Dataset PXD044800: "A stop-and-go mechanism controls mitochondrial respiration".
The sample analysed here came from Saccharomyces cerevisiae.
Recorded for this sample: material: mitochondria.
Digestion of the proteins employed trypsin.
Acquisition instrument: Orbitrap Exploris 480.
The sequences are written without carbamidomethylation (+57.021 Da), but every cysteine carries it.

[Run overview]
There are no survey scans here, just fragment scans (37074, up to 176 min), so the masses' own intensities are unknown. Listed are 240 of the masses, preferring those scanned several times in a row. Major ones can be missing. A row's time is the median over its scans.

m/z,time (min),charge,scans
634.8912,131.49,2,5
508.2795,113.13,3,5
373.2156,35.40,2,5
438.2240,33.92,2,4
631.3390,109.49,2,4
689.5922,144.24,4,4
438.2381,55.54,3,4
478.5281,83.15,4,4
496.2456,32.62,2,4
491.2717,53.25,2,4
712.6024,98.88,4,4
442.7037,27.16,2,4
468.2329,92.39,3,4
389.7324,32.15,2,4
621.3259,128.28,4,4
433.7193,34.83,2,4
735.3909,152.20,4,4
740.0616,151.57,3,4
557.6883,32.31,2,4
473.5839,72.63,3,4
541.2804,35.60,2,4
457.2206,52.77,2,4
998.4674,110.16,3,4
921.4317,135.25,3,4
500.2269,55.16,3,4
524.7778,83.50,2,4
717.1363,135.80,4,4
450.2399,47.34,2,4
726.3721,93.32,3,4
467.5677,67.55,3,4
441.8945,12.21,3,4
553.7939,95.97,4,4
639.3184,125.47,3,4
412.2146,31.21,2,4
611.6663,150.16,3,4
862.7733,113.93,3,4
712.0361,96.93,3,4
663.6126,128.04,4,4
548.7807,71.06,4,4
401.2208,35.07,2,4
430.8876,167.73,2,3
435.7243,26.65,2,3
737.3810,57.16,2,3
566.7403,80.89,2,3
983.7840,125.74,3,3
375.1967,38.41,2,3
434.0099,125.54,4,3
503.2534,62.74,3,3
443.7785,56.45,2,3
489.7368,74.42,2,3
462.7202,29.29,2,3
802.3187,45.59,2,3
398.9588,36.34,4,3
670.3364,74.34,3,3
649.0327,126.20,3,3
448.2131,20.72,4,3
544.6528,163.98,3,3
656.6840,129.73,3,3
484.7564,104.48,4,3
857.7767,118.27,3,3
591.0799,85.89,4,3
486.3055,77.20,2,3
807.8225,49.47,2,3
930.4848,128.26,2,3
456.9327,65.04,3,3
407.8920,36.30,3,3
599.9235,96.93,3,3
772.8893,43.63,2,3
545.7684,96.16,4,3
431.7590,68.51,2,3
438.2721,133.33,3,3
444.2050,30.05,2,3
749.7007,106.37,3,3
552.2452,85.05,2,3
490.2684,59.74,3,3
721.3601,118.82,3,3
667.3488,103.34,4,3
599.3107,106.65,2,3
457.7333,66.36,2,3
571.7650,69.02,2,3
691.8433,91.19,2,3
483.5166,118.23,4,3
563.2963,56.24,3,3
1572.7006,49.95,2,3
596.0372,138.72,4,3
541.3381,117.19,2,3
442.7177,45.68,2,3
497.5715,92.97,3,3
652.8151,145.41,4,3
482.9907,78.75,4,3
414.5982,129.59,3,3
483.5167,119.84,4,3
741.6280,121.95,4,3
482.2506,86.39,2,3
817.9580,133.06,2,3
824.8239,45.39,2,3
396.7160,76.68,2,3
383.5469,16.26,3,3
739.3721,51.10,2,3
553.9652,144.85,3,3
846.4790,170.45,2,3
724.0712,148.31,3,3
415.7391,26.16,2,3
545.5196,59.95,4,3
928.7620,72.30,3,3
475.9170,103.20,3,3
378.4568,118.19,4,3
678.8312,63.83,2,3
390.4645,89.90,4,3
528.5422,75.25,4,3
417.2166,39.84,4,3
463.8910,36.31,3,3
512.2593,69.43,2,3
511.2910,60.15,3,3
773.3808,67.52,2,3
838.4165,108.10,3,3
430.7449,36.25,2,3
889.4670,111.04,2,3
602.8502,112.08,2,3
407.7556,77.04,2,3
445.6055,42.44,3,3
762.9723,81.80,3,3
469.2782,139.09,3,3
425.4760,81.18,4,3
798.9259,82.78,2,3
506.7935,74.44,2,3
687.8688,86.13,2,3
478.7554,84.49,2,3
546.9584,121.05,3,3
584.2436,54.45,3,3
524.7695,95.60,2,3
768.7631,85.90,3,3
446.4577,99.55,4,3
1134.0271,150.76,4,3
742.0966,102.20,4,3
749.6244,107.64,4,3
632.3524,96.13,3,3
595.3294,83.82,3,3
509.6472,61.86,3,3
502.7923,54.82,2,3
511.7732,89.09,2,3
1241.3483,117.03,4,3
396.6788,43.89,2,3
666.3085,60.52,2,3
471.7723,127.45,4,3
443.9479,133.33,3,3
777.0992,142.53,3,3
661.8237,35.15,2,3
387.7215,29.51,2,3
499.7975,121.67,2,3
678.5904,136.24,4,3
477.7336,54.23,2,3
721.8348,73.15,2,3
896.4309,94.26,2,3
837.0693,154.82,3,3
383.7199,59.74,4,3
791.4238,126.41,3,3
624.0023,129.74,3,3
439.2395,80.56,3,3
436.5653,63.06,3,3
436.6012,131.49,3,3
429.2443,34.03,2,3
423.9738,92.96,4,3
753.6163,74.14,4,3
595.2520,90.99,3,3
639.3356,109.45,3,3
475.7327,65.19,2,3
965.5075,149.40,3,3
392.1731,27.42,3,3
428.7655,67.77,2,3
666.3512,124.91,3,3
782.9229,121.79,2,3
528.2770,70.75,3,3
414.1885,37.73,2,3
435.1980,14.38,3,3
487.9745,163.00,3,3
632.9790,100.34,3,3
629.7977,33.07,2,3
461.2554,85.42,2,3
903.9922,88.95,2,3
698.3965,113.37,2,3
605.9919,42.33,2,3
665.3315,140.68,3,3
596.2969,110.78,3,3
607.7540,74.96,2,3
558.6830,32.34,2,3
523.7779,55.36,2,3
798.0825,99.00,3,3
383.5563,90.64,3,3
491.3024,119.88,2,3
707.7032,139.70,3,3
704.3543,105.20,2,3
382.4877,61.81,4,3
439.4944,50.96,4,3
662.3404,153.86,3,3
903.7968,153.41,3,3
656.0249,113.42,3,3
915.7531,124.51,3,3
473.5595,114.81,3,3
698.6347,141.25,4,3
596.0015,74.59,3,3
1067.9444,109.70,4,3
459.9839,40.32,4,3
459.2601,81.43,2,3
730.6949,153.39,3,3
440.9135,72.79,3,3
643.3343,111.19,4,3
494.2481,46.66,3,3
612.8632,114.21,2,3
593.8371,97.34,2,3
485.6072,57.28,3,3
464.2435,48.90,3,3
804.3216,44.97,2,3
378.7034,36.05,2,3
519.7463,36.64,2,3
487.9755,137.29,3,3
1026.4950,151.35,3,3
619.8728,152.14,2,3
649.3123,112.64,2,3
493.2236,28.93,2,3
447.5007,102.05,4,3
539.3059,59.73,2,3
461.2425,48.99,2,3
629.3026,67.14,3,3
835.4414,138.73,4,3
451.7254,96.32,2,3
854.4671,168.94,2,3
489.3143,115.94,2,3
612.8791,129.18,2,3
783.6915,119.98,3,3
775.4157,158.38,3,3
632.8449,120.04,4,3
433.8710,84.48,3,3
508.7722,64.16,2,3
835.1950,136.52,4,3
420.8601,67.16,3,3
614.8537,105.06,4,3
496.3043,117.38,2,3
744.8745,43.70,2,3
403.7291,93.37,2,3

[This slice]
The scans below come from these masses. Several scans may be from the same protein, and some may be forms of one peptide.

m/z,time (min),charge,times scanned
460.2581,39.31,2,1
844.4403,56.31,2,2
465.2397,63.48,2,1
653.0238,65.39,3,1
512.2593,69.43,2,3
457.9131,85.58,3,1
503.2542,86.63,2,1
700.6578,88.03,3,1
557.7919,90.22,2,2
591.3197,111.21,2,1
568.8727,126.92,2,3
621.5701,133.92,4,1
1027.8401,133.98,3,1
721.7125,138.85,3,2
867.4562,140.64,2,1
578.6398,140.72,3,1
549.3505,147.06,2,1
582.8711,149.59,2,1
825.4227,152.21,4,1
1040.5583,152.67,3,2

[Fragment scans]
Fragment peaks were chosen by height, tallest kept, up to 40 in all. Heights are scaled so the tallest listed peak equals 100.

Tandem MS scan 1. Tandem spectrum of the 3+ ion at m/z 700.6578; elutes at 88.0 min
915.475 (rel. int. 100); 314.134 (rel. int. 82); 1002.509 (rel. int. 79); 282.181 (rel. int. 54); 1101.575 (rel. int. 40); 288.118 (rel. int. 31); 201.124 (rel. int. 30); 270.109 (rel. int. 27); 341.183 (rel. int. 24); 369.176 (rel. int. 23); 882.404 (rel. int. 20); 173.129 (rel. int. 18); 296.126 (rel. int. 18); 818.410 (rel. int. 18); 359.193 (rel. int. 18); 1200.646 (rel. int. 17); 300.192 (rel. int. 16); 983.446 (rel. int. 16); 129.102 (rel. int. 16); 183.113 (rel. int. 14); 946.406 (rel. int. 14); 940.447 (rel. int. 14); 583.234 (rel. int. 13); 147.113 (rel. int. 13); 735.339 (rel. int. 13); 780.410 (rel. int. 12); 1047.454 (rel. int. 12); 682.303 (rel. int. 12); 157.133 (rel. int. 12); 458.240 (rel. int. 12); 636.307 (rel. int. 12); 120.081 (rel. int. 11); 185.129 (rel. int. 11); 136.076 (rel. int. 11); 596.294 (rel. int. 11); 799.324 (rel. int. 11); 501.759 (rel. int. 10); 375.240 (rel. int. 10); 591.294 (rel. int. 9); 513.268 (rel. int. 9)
Fragment ions: 147.11 -> y1+ +K, 636.31 -> y5+, 799.32 -> y6+ +M(diox), 946.41 -> y7+ +F, 1047.45 -> y8+ +T, 185.13 -> b2+ +IA, 282.18 -> b3+ +P, 780.41 -> b7+, 940.45 -> b8+ +C, 129.10 -> y1-H2O+, 157.13 -> a2+, 120.08 -> F immonium
Candidate: IAPHTIM(ox)CLTFM(diox)EQTMK (leaning, 80%)

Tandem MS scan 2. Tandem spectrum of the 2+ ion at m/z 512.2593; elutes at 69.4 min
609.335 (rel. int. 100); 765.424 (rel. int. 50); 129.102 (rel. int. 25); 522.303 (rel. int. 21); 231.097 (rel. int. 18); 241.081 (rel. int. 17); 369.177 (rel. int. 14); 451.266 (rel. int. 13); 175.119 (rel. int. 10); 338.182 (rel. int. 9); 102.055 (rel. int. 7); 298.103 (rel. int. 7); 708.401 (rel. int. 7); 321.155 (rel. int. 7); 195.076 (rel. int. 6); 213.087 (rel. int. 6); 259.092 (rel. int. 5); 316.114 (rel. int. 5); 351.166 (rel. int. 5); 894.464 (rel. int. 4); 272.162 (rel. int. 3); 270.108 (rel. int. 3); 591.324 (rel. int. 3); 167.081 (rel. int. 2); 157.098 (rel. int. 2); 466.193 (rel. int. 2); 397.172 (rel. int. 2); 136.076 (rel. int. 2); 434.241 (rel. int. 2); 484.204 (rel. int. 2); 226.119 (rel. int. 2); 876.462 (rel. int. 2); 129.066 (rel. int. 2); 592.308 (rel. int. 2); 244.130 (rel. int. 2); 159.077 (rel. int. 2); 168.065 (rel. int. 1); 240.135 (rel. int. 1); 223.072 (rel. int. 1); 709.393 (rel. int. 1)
Fragment ions: 175.12 -> y1+ +R, 338.18 -> y2+ +Y, 451.27 -> y3+ +L, 522.30 -> y4+ +A, 609.34 -> y5+ +S, 708.40 -> y6+ +V, 765.42 -> y7+ +G, 894.46 -> y8+ +E, 259.09 -> b2+ +EE, 316.11 -> b3+ +G, 321.16 -> y2-NH3+, 434.24 -> y3-NH3+, 591.32 -> y5-H2O+, 592.31 -> y5-NH3+, 876.46 -> y8-H2O+, 241.08 -> b2-H2O+, 298.10 -> b3-H2O+, 397.17 -> b4-H2O+, 484.20 -> b5-H2O+, 102.06 -> a1+, 231.10 -> a2+, 129.10 -> int(GV-CO), 157.10 -> int(GV), 159.08 -> int(SA), 226.12 -> int(GVS-H2O), 244.13 -> int(GVS), 272.16 -> int(SAL), 136.08 -> Y immonium
Candidate: EEGVSALYR (confident, 99%)

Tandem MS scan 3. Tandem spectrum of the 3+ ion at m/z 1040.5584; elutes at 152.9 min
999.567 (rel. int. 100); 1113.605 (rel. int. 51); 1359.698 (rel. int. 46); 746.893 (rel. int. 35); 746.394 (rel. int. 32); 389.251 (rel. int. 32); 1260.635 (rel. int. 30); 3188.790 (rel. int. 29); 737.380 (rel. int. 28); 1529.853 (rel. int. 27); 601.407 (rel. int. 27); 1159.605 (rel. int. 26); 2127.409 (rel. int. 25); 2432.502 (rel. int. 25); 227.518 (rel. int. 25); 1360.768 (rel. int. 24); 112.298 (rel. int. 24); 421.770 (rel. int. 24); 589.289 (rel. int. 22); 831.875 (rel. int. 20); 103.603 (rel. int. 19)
Fragment ions: 389.25 -> y3+ +LTR, 601.41 -> y5+ +VI, 999.57 -> y8+ +PWD, 1113.61 -> y9+ +N, 1260.64 -> y10+ +M(ox), 1359.70 -> y11+ +V, 746.39 -> b16++, 1159.61 -> b12-H2O+, 737.38 -> b16-H2O++, 746.89 -> b16++ isotope
Candidate: DGPALHLTASTISGLGVAVVM(ox)NPWDVILTR (tentative, 60%)

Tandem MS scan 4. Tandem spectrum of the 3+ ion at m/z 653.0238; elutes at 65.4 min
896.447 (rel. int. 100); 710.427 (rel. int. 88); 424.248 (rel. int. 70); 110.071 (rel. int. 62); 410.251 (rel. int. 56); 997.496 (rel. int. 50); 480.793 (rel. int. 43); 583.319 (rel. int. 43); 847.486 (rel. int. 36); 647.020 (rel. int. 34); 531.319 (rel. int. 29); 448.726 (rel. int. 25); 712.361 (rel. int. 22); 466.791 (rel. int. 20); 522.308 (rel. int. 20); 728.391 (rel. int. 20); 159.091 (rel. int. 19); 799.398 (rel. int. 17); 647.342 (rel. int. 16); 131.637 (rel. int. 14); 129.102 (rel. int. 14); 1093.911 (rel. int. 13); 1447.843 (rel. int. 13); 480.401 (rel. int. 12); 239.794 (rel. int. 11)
Fragment ions: 583.32 -> y6+, 712.36 -> y7+ +E, 799.40 -> y8+ +S, 896.45 -> y9+ +P, 448.73 -> y9++, 997.50 -> y10+ +T, 710.43 -> b6+, 847.49 -> b7+ +H, 424.25 -> b7++, 480.79 -> b8++ +L, 531.32 -> b9++ +T, 129.10 -> y1-H2O+, 522.31 -> b9-H2O++, 647.02 -> parent-H2O+++, 647.34 -> parent-NH3+++, 110.07 -> H immonium
Candidate: IRLQAQHLTPSEPNAGPK (fairly confident, 90%)

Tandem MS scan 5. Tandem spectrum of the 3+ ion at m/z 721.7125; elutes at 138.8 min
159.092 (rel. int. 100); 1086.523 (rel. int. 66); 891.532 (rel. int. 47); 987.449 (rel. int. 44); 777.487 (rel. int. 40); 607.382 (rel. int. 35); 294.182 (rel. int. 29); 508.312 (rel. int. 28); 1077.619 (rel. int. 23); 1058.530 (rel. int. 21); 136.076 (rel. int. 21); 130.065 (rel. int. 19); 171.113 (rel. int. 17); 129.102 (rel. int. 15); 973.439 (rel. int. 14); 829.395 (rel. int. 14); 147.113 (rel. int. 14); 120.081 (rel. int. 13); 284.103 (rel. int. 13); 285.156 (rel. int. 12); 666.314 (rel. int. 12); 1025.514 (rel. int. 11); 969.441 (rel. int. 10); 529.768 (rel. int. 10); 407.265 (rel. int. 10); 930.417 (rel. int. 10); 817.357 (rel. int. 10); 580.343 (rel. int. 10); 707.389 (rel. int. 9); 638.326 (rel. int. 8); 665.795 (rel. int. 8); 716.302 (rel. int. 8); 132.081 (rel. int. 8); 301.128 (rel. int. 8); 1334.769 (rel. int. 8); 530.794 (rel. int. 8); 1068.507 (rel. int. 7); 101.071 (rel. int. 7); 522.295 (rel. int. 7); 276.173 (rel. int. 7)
Fragment ions: 147.11 -> y1+ +K, 294.18 -> y2+ +F, 407.27 -> y3+ +I, 508.31 -> y4+ +T, 607.38 -> y5+ +V, 777.49 -> y7+ +GL, 891.53 -> y8+ +N, 1077.62 -> y9+ +W, 1334.77 -> y12+ +TGV, 1025.51 -> y18++, 171.11 -> b2+ +IG, 666.31 -> b6+, 829.40 -> b7+ +Y, 930.42 -> b8+ +T, 987.45 -> b9+ +G, 1086.52 -> b10+ +V, 129.10 -> y1-H2O+, 276.17 -> y2-H2O+, 530.79 -> y9-NH3++, 969.44 -> b9-H2O+, 1068.51 -> b10-H2O+, 638.33 -> a6+, 1058.53 -> a10+, 285.16 -> int(NGL), 301.13 -> int(HY), 101.07 -> Q immonium, 120.08 -> F immonium, 136.08 -> Y immonium, 159.09 -> W immonium
Candidate: IGEQTHYTGVWNGLVTIFK (confident, 99%)

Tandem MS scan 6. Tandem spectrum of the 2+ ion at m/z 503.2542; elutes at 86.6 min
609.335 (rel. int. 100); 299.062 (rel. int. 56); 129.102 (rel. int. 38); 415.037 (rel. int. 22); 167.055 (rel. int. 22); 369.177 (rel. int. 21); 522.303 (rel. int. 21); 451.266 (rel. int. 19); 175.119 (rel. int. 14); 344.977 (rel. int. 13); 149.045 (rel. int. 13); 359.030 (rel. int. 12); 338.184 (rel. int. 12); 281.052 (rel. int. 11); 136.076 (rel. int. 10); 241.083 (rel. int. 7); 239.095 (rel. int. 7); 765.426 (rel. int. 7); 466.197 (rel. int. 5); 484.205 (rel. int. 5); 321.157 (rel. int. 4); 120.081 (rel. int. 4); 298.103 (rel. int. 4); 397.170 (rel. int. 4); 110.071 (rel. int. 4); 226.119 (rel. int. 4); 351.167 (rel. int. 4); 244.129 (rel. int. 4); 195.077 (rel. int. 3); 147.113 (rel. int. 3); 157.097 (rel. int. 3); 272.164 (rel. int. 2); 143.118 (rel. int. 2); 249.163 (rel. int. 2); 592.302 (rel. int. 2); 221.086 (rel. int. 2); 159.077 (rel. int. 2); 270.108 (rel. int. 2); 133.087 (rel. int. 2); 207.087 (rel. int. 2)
Relative to scan 2, this peptide measures about 18.01 Da lighter. Shared peaks include that scan's y1+, y2+, y3+, y4+, y5+ and y7+. Shifted by that mass: that scan's b2+ to 241.08, b3+ to 298.10.
Fragment ions: 175.12 -> y1+ +R, 338.18 -> y2+ +Y, 451.27 -> y3+ +L, 522.30 -> y4+ +A, 609.34 -> y5+ +S, 765.43 -> y7+ +GV, 241.08 -> b2+ +(pyro)-EE, 298.10 -> b3+ +G, 397.17 -> b4+ +V, 484.21 -> b5+ +S, 321.16 -> y2-NH3+, 592.30 -> y5-NH3+, 466.20 -> b5-H2O+, 270.11 -> a3+, 369.18 -> a4+, 129.10 -> int(GV-CO), 157.10 -> int(GV), 159.08 -> int(SA), 226.12 -> int(GVS-H2O), 244.13 -> int(GVS), 136.08 -> Y immonium
Candidate: (pyro)-EEGVSALYR (leaning, 75%)

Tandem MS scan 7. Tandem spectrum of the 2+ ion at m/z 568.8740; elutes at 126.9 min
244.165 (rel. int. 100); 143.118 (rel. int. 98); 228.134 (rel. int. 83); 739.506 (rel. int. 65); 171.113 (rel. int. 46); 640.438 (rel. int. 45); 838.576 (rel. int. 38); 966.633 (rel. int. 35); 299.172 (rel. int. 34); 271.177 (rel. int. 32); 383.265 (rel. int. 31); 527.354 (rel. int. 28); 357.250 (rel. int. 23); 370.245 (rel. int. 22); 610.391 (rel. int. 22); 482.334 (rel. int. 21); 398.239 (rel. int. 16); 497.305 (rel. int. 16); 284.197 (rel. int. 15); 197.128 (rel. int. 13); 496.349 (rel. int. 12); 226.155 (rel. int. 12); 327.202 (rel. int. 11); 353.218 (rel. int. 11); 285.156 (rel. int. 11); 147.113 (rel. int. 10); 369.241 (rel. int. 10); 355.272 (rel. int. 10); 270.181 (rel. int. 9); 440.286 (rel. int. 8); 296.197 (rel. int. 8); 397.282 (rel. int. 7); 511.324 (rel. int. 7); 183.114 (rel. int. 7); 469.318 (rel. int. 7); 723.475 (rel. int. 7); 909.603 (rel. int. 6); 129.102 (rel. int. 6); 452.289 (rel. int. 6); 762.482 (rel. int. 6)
Fragment ions: 147.11 -> y1+ +K, 244.17 -> y2+ +P, 357.25 -> y3+ +I, 527.35 -> y5+ +GI, 640.44 -> y6+ +I, 739.51 -> y7+ +V, 838.58 -> y8+ +V, 966.63 -> y10+ +GA, 171.11 -> b2+ +GL, 228.13 -> b3+ +G, 299.17 -> b4+ +A, 398.24 -> b5+ +V, 497.31 -> b6+ +V, 610.39 -> b7+ +I, 129.10 -> y1-H2O+, 226.16 -> y2-H2O+, 762.48 -> b9-H2O+, 143.12 -> a2+, 271.18 -> a4+, 370.25 -> a5+, 270.18 -> int(AVV), 284.20 -> int(IGI), 327.20 -> int(GAVV), 383.27 -> int(AVVI), 397.28 -> int(IGII)
Candidate: GLGAVVIGIIPK (confident, 99%)

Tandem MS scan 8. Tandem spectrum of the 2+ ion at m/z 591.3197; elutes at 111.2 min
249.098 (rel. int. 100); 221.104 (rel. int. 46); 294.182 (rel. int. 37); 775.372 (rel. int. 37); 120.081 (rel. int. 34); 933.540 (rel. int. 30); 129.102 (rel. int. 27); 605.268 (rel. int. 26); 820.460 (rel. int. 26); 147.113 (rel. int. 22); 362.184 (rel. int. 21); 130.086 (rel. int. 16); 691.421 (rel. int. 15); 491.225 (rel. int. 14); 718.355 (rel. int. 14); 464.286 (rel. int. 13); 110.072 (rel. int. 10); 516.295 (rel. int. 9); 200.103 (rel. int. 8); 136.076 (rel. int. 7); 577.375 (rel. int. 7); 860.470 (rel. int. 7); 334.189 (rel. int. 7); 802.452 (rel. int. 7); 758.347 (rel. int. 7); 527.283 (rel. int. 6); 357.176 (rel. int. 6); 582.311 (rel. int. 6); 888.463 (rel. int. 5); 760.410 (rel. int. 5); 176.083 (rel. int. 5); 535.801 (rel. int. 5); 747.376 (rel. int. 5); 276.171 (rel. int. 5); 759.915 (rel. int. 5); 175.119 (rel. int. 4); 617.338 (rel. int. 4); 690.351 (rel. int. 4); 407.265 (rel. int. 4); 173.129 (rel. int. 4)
Fragment ions: 147.11 -> y1+ +K, 294.18 -> y2+ +F, 407.27 -> y3+ +I, 464.29 -> y4+ +G, 577.38 -> y5+ +L, 691.42 -> y6+ +N, 820.46 -> y7+ +E, 933.54 -> y8+ +L, 535.80 -> y9++ +H, 249.10 -> b2+ +(pyro)-EH, 362.18 -> b3+ +L, 491.23 -> b4+ +E, 605.27 -> b5+ +N, 718.36 -> b6+ +L, 775.37 -> b7+ +G, 888.46 -> b8+ +I, 129.10 -> y1-H2O+, 130.09 -> y1-NH3+, 276.17 -> y2-H2O+, 802.45 -> y7-H2O+, 527.28 -> y9-NH3++, 758.35 -> b7-NH3+, 221.10 -> a2+, 334.19 -> a3+, 747.38 -> a7+, 582.31 -> parent-H2O++, 357.18 -> int(LEN), 110.07 -> H immonium, 120.08 -> F immonium
Candidate: (pyro)-EHLENLGIFK (fairly confident, 90%)

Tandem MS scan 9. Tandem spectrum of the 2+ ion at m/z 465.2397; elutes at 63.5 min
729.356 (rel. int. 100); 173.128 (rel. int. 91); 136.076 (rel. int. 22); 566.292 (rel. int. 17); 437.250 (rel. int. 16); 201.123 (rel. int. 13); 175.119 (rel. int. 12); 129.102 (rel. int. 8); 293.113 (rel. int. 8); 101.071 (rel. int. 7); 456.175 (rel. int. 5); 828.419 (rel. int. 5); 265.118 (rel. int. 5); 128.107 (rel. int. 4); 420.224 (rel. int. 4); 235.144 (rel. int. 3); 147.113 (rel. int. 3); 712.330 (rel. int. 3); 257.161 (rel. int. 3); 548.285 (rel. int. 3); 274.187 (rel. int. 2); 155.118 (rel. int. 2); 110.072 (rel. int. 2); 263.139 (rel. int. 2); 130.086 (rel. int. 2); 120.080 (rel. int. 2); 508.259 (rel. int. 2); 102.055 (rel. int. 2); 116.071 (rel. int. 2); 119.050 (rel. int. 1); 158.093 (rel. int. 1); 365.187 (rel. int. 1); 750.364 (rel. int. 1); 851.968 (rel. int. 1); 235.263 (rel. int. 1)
Fragment ions: 175.12 -> y1+ +R, 274.19 -> y2+ +V, 437.25 -> y3+ +Y, 566.29 -> y4+ +E, 729.36 -> y5+ +Y, 828.42 -> y6+ +V, 201.12 -> b2+ +TV, 158.09 -> y1-NH3+, 257.16 -> y2-NH3+, 420.22 -> y3-NH3+, 548.29 -> y4-H2O+, 712.33 -> y5-NH3+, 173.13 -> a2+, 235.14 -> int(VY-CO), 263.14 -> int(VY), 265.12 -> int(YE-CO), 293.11 -> int(YE), 456.18 -> int(YEY), 102.06 -> E immonium, 136.08 -> Y immonium
Candidate: TVYEYVR (confident, 99%)

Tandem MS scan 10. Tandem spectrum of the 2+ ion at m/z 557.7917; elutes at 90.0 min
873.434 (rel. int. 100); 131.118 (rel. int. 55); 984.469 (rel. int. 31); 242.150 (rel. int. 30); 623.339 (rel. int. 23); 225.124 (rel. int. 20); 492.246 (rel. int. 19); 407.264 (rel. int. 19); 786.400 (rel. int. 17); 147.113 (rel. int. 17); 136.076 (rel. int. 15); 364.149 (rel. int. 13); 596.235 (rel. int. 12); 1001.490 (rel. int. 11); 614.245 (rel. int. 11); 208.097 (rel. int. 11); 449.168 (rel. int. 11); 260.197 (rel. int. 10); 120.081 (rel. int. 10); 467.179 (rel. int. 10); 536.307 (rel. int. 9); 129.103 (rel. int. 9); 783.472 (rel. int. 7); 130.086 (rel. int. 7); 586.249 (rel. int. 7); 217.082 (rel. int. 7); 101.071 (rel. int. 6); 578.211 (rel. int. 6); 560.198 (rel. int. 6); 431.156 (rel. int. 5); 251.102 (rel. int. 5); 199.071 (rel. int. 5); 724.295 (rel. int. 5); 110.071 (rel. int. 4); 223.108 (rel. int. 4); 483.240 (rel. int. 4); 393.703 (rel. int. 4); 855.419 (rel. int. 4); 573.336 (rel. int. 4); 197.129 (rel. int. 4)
Fragment ions: 147.11 -> y1+ +K, 260.20 -> y2+ +I, 407.26 -> y3+ +F, 536.31 -> y4+ +E, 623.34 -> y5+ +S, 786.40 -> y6+ +Y, 393.70 -> y6++, 873.43 -> y7+ +S, 1001.49 -> y8+ +Q, 242.15 -> b2+ +LQ, 492.25 -> b4+ +SY, 129.10 -> y1-H2O+, 130.09 -> y1-NH3+, 855.42 -> y7-H2O+, 984.47 -> y8-NH3+, 225.12 -> b2-NH3+, 199.07 -> int(SE-H2O), 217.08 -> int(SE), 223.11 -> int(SY-CO), 251.10 -> int(SY), 364.15 -> int(SEF), 467.18 -> int(SYSE), 101.07 -> Q immonium, 120.08 -> F immonium, 136.08 -> Y immonium
Candidate: LQSYSEFIK (confident, 99%)

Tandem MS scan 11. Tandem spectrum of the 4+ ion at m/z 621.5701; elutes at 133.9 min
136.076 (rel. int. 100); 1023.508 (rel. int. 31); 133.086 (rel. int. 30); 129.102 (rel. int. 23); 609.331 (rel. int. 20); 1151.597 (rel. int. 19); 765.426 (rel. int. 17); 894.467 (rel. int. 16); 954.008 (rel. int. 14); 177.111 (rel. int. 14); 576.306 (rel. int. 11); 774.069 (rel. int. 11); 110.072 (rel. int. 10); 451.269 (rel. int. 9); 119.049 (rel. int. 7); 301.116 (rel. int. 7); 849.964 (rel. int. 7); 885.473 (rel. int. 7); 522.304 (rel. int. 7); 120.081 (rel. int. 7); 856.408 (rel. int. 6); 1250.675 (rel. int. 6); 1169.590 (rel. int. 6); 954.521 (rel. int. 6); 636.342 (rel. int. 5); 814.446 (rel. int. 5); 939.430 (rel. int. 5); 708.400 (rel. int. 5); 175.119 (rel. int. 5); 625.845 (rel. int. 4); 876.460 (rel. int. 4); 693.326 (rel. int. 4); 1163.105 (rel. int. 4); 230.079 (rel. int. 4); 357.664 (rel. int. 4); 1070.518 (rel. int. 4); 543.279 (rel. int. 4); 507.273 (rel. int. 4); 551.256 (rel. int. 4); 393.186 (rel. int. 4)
Compared with scan 2, this peptide measures about 1459.75 Da heavier. The peaks in common include scan 2's y1+, y3+, y4+, y5+, y6+, y7+ and y8+.
Fragment ions: 175.12 -> y1+ +R, 451.27 -> y3+ +LY, 522.30 -> y4+ +A, 609.33 -> y5+ +S, 708.40 -> y6+ +V, 765.43 -> y7+ +G, 894.47 -> y8+ +E, 1023.51 -> y9+ +E, 1151.60 -> y10+ +K, 576.31 -> y10++, 1250.68 -> y11+ +V, 625.85 -> y11++, 814.45 -> y14++ +YTI, 849.96 -> y15++ +A, 885.47 -> y16++ +A, 954.01 -> y17++ +H, 636.34 -> y17+++, 774.07 -> y21+++, 357.66 -> b6++, 393.19 -> b7++ +A, 856.41 -> b8+ +A, 876.46 -> y8-H2O+, 230.08 -> int(N(deam)N), 301.12 -> int(N(deam)NA), 110.07 -> H immonium, 136.08 -> Y immonium
Candidate: YN(deam)NAIHAAYTIVKEEGVSALYR (tentative, 55%); YNN(deam)AIHAAYTIVKEEGVSALYR (tentative, 40%)

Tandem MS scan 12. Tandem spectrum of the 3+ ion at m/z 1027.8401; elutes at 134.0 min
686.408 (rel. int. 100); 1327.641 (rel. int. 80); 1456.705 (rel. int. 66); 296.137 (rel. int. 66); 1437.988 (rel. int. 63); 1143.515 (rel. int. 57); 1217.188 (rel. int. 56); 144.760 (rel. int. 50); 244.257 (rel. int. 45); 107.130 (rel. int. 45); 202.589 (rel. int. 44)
Fragment ions: 686.41 -> y6+, 1143.52 -> y9+ +CCH, 1327.64 -> y11+ +AL, 1456.71 -> y12+ +E, 296.14 -> b3+ +ASH
Candidate: ASHPAINLM(ox)AGGTAGLFEALCCHPLDTIK (tentative, 60%)

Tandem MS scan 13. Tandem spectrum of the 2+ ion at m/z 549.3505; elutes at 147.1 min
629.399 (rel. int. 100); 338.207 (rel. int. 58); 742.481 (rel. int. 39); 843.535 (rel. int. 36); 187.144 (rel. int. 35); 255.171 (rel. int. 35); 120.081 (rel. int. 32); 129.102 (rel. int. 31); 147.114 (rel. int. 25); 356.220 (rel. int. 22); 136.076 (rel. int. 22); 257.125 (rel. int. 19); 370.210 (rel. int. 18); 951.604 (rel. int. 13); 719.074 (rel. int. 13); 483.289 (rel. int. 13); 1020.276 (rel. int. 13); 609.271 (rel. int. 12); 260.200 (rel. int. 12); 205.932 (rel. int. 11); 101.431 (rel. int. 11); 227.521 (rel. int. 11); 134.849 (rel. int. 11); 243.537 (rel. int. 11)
Fragment ions: 147.11 -> y1+ +K, 260.20 -> y2+ +L, 629.40 -> y6+, 742.48 -> y7+ +I, 843.54 -> y8+ +T, 255.17 -> b2+ +(fo)-II, 356.22 -> b3+ +T, 951.60 -> b9+, 129.10 -> y1-H2O+, 338.21 -> b3-H2O+, 257.13 -> int(GAQ), 370.21 -> int(IGAQ)
Candidate: (fo)-IITIGAQLLK (fairly confident, 85%)

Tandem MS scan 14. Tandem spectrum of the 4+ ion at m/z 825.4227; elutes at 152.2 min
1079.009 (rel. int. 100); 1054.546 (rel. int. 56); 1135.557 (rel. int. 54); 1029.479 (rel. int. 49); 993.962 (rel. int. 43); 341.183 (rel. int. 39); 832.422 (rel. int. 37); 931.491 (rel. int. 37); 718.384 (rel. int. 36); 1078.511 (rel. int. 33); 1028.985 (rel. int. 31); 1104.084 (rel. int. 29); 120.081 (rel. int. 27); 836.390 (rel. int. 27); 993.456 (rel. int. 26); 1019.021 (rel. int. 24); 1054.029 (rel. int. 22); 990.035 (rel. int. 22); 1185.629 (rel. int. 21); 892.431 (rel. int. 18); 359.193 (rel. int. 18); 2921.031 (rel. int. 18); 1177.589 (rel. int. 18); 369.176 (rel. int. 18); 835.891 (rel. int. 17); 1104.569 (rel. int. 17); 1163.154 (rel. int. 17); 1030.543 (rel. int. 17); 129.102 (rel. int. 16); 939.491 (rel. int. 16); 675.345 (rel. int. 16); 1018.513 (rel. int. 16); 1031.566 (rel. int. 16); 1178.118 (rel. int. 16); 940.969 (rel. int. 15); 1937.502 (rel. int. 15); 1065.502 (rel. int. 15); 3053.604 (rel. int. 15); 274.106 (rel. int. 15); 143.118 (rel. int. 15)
Fragment ions: 718.38 -> y6+, 832.42 -> y7+ +N, 931.49 -> y8+ +V, 1030.54 -> y9+ +V, 990.04 -> y19++, 1018.51 -> y20++ +G, 1054.03 -> y21++ +A, 274.11 -> b3+ +ESG, 129.10 -> y1-H2O+, 369.18 -> b4-H2O+, 120.08 -> F immonium, 1019.02 -> y20++ isotope
Candidate: ESGIVSTGNTFVAGVGAGITEAVLVVNPM(ox)EVVK with a potassium ion in place of a proton (+37.956 Da); the site is not settled (tentative, 40%)

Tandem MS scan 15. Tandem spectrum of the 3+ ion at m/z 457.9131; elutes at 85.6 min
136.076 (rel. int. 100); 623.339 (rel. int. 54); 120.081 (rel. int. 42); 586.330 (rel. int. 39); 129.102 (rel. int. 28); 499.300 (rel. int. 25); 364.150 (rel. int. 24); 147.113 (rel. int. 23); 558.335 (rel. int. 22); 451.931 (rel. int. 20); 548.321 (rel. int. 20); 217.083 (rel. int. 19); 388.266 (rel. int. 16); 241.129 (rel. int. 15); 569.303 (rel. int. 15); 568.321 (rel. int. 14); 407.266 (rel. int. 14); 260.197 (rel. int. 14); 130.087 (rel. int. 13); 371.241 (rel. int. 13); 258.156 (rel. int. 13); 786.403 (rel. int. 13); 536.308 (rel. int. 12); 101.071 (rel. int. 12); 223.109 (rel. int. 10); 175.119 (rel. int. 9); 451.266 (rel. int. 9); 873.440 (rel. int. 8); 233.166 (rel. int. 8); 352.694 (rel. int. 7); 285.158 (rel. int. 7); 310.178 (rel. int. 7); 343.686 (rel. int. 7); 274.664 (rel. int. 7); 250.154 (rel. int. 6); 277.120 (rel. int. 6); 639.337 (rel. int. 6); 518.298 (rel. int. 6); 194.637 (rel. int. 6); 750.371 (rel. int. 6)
Relative to scan 10, this peptide measures about 257.15 Da heavier. Recurring here: scan 10's y1+, y2+, y3+, y4+, y5+, y6+ and y7+. Shifted by that mass: scan 10's b2+ to 499.30 (b4+ here).
Fragment ions: 147.11 -> y1+ +K, 260.20 -> y2+ +I, 407.27 -> y3+ +F, 536.31 -> y4+ +E, 623.34 -> y5+ +S, 786.40 -> y6+ +Y, 873.44 -> y7+ +S, 258.16 -> b2+ +TR, 371.24 -> b3+ +L, 499.30 -> b4+ +Q, 250.15 -> b4++, 586.33 -> b5+ +S, 129.10 -> y1-H2O+, 130.09 -> y1-NH3+, 518.30 -> y4-H2O+, 241.13 -> b2-NH3+, 568.32 -> b5-H2O+, 569.30 -> b5-NH3+, 285.16 -> b5-NH3++, 558.34 -> a5+, 217.08 -> int(SE), 277.12 -> int(EF), 364.15 -> int(SEF), 101.07 -> Q immonium, 120.08 -> F immonium, 136.08 -> Y immonium
Candidate: TRLQSYSEFIK (confident, 99%)

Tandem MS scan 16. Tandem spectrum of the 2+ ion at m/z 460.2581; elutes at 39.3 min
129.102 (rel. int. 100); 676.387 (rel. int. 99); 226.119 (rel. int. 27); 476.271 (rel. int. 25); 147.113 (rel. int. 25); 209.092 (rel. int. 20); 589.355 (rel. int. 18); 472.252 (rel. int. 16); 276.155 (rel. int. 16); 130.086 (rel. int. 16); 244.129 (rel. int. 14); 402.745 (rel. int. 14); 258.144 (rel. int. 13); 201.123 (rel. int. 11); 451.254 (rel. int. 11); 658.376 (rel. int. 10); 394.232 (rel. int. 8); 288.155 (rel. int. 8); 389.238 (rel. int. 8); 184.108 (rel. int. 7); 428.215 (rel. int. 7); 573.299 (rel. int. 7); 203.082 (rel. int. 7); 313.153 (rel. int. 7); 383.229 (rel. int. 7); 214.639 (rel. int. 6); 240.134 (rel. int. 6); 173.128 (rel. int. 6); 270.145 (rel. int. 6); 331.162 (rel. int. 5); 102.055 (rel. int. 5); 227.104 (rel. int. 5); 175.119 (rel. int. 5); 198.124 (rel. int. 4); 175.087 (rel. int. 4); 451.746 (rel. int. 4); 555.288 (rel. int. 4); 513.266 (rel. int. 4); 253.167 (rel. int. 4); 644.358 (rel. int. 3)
Fragment ions: 147.11 -> y1+ +K, 276.16 -> y2+ +E, 389.24 -> y3+ +L, 476.27 -> y4+ +S, 589.36 -> y5+ +I, 676.39 -> y6+ +S, 402.75 -> y7++ +K, 244.13 -> b2+ +DK, 331.16 -> b3+ +S, 644.36 -> b6+ +ISL, 129.10 -> y1-H2O+, 130.09 -> y1-NH3+, 258.14 -> y2-H2O+, 658.38 -> y6-H2O+, 394.23 -> y7-NH3++, 226.12 -> b2-H2O+, 227.10 -> b2-NH3+, 313.15 -> b3-H2O+, 513.27 -> b5-H2O+, 451.25 -> parent-H2O++, 451.75 -> parent-NH3++, 173.13 -> int(SI-CO), 201.12 -> int(SI), 270.15 -> int(SIS-H2O), 288.16 -> int(SIS), 102.06 -> E immonium
Candidate: DKSISLEK (confident, 99%)

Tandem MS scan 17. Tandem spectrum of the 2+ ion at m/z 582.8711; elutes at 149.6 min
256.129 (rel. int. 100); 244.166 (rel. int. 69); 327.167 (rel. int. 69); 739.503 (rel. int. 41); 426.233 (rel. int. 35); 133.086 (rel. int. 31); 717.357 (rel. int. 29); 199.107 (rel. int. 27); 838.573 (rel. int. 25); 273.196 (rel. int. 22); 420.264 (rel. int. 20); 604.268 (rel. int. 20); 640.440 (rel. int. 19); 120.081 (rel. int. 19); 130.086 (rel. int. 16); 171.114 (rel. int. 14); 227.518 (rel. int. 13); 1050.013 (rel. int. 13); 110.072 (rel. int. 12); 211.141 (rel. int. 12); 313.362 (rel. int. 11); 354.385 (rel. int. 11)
Compared with scan 7, this peptide measures about 27.99 Da heavier. Recurring here: scan 7's y2+, y6+, y7+ and y8+. Moved by the same mass: that scan's b2+ to 199.11, b3+ to 256.13, b4+ to 327.17, b5+ to 426.23.
Fragment ions: 244.17 -> y2+ +PK, 640.44 -> y6+, 739.50 -> y7+ +V, 838.57 -> y8+ +V, 199.11 -> b2+ +(fo)-GL, 256.13 -> b3+ +G, 327.17 -> b4+ +A, 426.23 -> b5+ +V, 130.09 -> y1-NH3+, 171.11 -> a2+
Candidate: (fo)-GLGAVVIGIIPK (fairly confident, 90%)

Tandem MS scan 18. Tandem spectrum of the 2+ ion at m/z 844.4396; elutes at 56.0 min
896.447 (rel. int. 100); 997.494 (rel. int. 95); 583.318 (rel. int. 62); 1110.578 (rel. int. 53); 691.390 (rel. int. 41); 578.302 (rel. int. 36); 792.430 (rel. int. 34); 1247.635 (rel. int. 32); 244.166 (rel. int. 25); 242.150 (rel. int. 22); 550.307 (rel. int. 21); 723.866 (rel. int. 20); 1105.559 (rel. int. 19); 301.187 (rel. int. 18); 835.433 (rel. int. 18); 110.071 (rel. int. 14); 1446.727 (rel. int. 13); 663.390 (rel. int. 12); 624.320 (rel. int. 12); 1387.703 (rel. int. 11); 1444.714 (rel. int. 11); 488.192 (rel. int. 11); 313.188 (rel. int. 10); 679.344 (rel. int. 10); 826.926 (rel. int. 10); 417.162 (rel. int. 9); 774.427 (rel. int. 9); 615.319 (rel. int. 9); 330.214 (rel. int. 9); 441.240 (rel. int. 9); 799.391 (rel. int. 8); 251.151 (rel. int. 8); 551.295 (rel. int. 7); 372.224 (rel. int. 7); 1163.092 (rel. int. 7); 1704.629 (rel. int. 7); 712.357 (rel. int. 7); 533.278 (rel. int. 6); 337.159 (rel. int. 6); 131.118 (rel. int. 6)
Compared with scan 4, this peptide measures about 269.18 Da lighter. Recurring here: scan 4's y6+, y7+, y8+, y9+ and y10+. Moved by the same mass: scan 4's b6+ to 441.24 (b4+ here), b7+ to 578.30 (b5+ here).
Fragment ions: 244.17 -> y2+ +PK, 301.19 -> y3+ +G, 372.22 -> y4+ +A, 583.32 -> y6+ +PN, 712.36 -> y7+ +E, 799.39 -> y8+ +S, 896.45 -> y9+ +P, 997.49 -> y10+ +T, 1110.58 -> y11+ +L, 1247.64 -> y12+ +H, 624.32 -> y12++, 1446.73 -> y14+ +AQ, 723.87 -> y14++, 242.15 -> b2+ +LQ, 313.19 -> b3+ +A, 441.24 -> b4+ +Q, 578.30 -> b5+ +H, 691.39 -> b6+ +L, 792.43 -> b7+ +T, 1105.56 -> b10+ +PSE, 1387.70 -> b13+ +PNA, 1444.71 -> b14+ +G, 615.32 -> y12-H2O++, 679.34 -> y13-H2O++, 774.43 -> b7-H2O+, 550.31 -> a5+, 663.39 -> a6+, 835.43 -> parent-H2O++, 251.15 -> int(HL), 337.16 -> int(AQH), 110.07 -> H immonium
Candidate: LQAQHLTPSEPNAGPK (confident, 99%)

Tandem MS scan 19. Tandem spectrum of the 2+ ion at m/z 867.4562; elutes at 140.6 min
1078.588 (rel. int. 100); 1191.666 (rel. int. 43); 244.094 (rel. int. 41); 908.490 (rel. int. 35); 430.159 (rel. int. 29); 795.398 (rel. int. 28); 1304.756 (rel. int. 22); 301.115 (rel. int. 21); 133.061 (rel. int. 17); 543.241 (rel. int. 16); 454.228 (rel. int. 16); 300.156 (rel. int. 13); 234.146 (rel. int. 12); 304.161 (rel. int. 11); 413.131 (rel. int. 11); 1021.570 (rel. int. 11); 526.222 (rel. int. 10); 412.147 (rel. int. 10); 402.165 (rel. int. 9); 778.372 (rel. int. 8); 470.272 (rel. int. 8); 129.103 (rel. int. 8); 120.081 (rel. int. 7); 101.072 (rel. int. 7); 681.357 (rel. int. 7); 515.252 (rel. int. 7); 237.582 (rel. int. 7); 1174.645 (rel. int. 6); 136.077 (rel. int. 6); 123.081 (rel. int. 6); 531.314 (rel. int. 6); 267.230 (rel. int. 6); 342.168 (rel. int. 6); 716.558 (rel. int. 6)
Fragment ions: 234.15 -> y2+ +SK, 454.23 -> y4+ +GY, 681.36 -> y6+ +NL, 795.40 -> y7+ +N, 908.49 -> y8+ +L, 1021.57 -> y9+ +I, 1078.59 -> y10+ +G, 1191.67 -> y11+ +I, 1304.76 -> y12+ +L, 244.09 -> b2+ +DQ, 301.12 -> b3+ +G, 430.16 -> b4+ +E, 543.24 -> b5+ +L, 129.10 -> y1-H2O+, 778.37 -> y7-NH3+, 1174.65 -> y11-NH3+, 412.15 -> b4-H2O+, 413.13 -> b4-NH3+, 526.22 -> b5-NH3+, 402.17 -> a4+, 300.16 -> int(GEL), 101.07 -> Q immonium, 136.08 -> Y immonium
Candidate: DQGELIGILNNLGYSK (confident, 99%)

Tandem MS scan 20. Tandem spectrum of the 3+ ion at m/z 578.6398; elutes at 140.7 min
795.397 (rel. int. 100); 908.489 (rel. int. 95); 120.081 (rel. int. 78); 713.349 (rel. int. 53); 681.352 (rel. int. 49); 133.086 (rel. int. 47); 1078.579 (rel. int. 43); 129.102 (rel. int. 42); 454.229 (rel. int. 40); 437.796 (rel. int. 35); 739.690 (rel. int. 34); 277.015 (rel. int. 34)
Same neutral mass as scan 19, in a different charge state and at about the same time. Recurring here: scan 19's y4+, y6+, y7+, y8+ and y10+.
Fragment ions: 454.23 -> y4+, 681.35 -> y6+ +NL, 795.40 -> y7+ +N, 908.49 -> y8+ +L, 1078.58 -> y10+ +GI, 713.35 -> b7+, 129.10 -> y1-H2O+
Candidate: DQGELIGILNNLGYSK (fairly confident, 90%)

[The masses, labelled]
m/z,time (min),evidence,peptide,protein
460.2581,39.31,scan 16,DKSISLEK,SFC1
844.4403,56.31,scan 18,LQAQHLTPSEPNAGPK,SFC1
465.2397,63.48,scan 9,TVYEYVR,SFC1
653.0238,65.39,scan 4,IRLQAQHLTPSEPNAGPK,SFC1
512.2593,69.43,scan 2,EEGVSALYR,SFC1
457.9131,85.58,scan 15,TRLQSYSEFIK,OAC1
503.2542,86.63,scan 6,(pyro)-EEGVSALYR (uncertain),"SFC1, if the peptide is right"
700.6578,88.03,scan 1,IAPHTIM(ox)CLTFM(diox)EQTMK (uncertain),"OAC1, if the peptide is right"
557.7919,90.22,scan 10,LQSYSEFIK,OAC1
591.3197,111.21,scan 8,(pyro)-EHLENLGIFK,SFC1
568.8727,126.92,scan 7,GLGAVVIGIIPK,SFC1
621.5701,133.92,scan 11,YN(deam)NAIHAAYTIVKEEGVSALYR (site uncertain),SFC1
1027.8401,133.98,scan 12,ASHPAINLM(ox)AGGTAGLFEALCCHPLDTIK (uncertain),"SFC1, if the peptide is right"
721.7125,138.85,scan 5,IGEQTHYTGVWNGLVTIFK,OAC1
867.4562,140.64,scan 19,DQGELIGILNNLGYSK,MCR1
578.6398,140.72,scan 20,DQGELIGILNNLGYSK,MCR1
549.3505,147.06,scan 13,(fo)-IITIGAQLLK,SFC1
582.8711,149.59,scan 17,(fo)-GLGAVVIGIIPK,SFC1
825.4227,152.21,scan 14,"ESGIVSTGNTFVAGVGAGITEAVLVVNPM(ox)EVVK plus a potassium ion in place of a proton (+37.956 Da), site not determined (only a guess)","SFC1, if the peptide is right"
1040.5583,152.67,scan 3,DGPALHLTASTISGLGVAVVM(ox)NPWDVILTR (uncertain),"OAC1, if the peptide is right"

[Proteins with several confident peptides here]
- Scans 2, 4, 7, 8, 9, 11, 13, 16, 17 and 18: 9 peptides of Succinate/fumarate mitochondrial transporter (SFC1, P33303). These scans cover residues 74-85, 137-176, 245-252, 259-268 and 295-311 of its 322 residues. Scans 6, 12 and 14 may belong here too.
- Scans 5, 10 and 15: 3 peptides of Mitochondrial oxaloacetate transport protein (OAC1, P32332). These scans cover residues 154-183 of its 324 residues. Scans 1 and 3 may belong here too.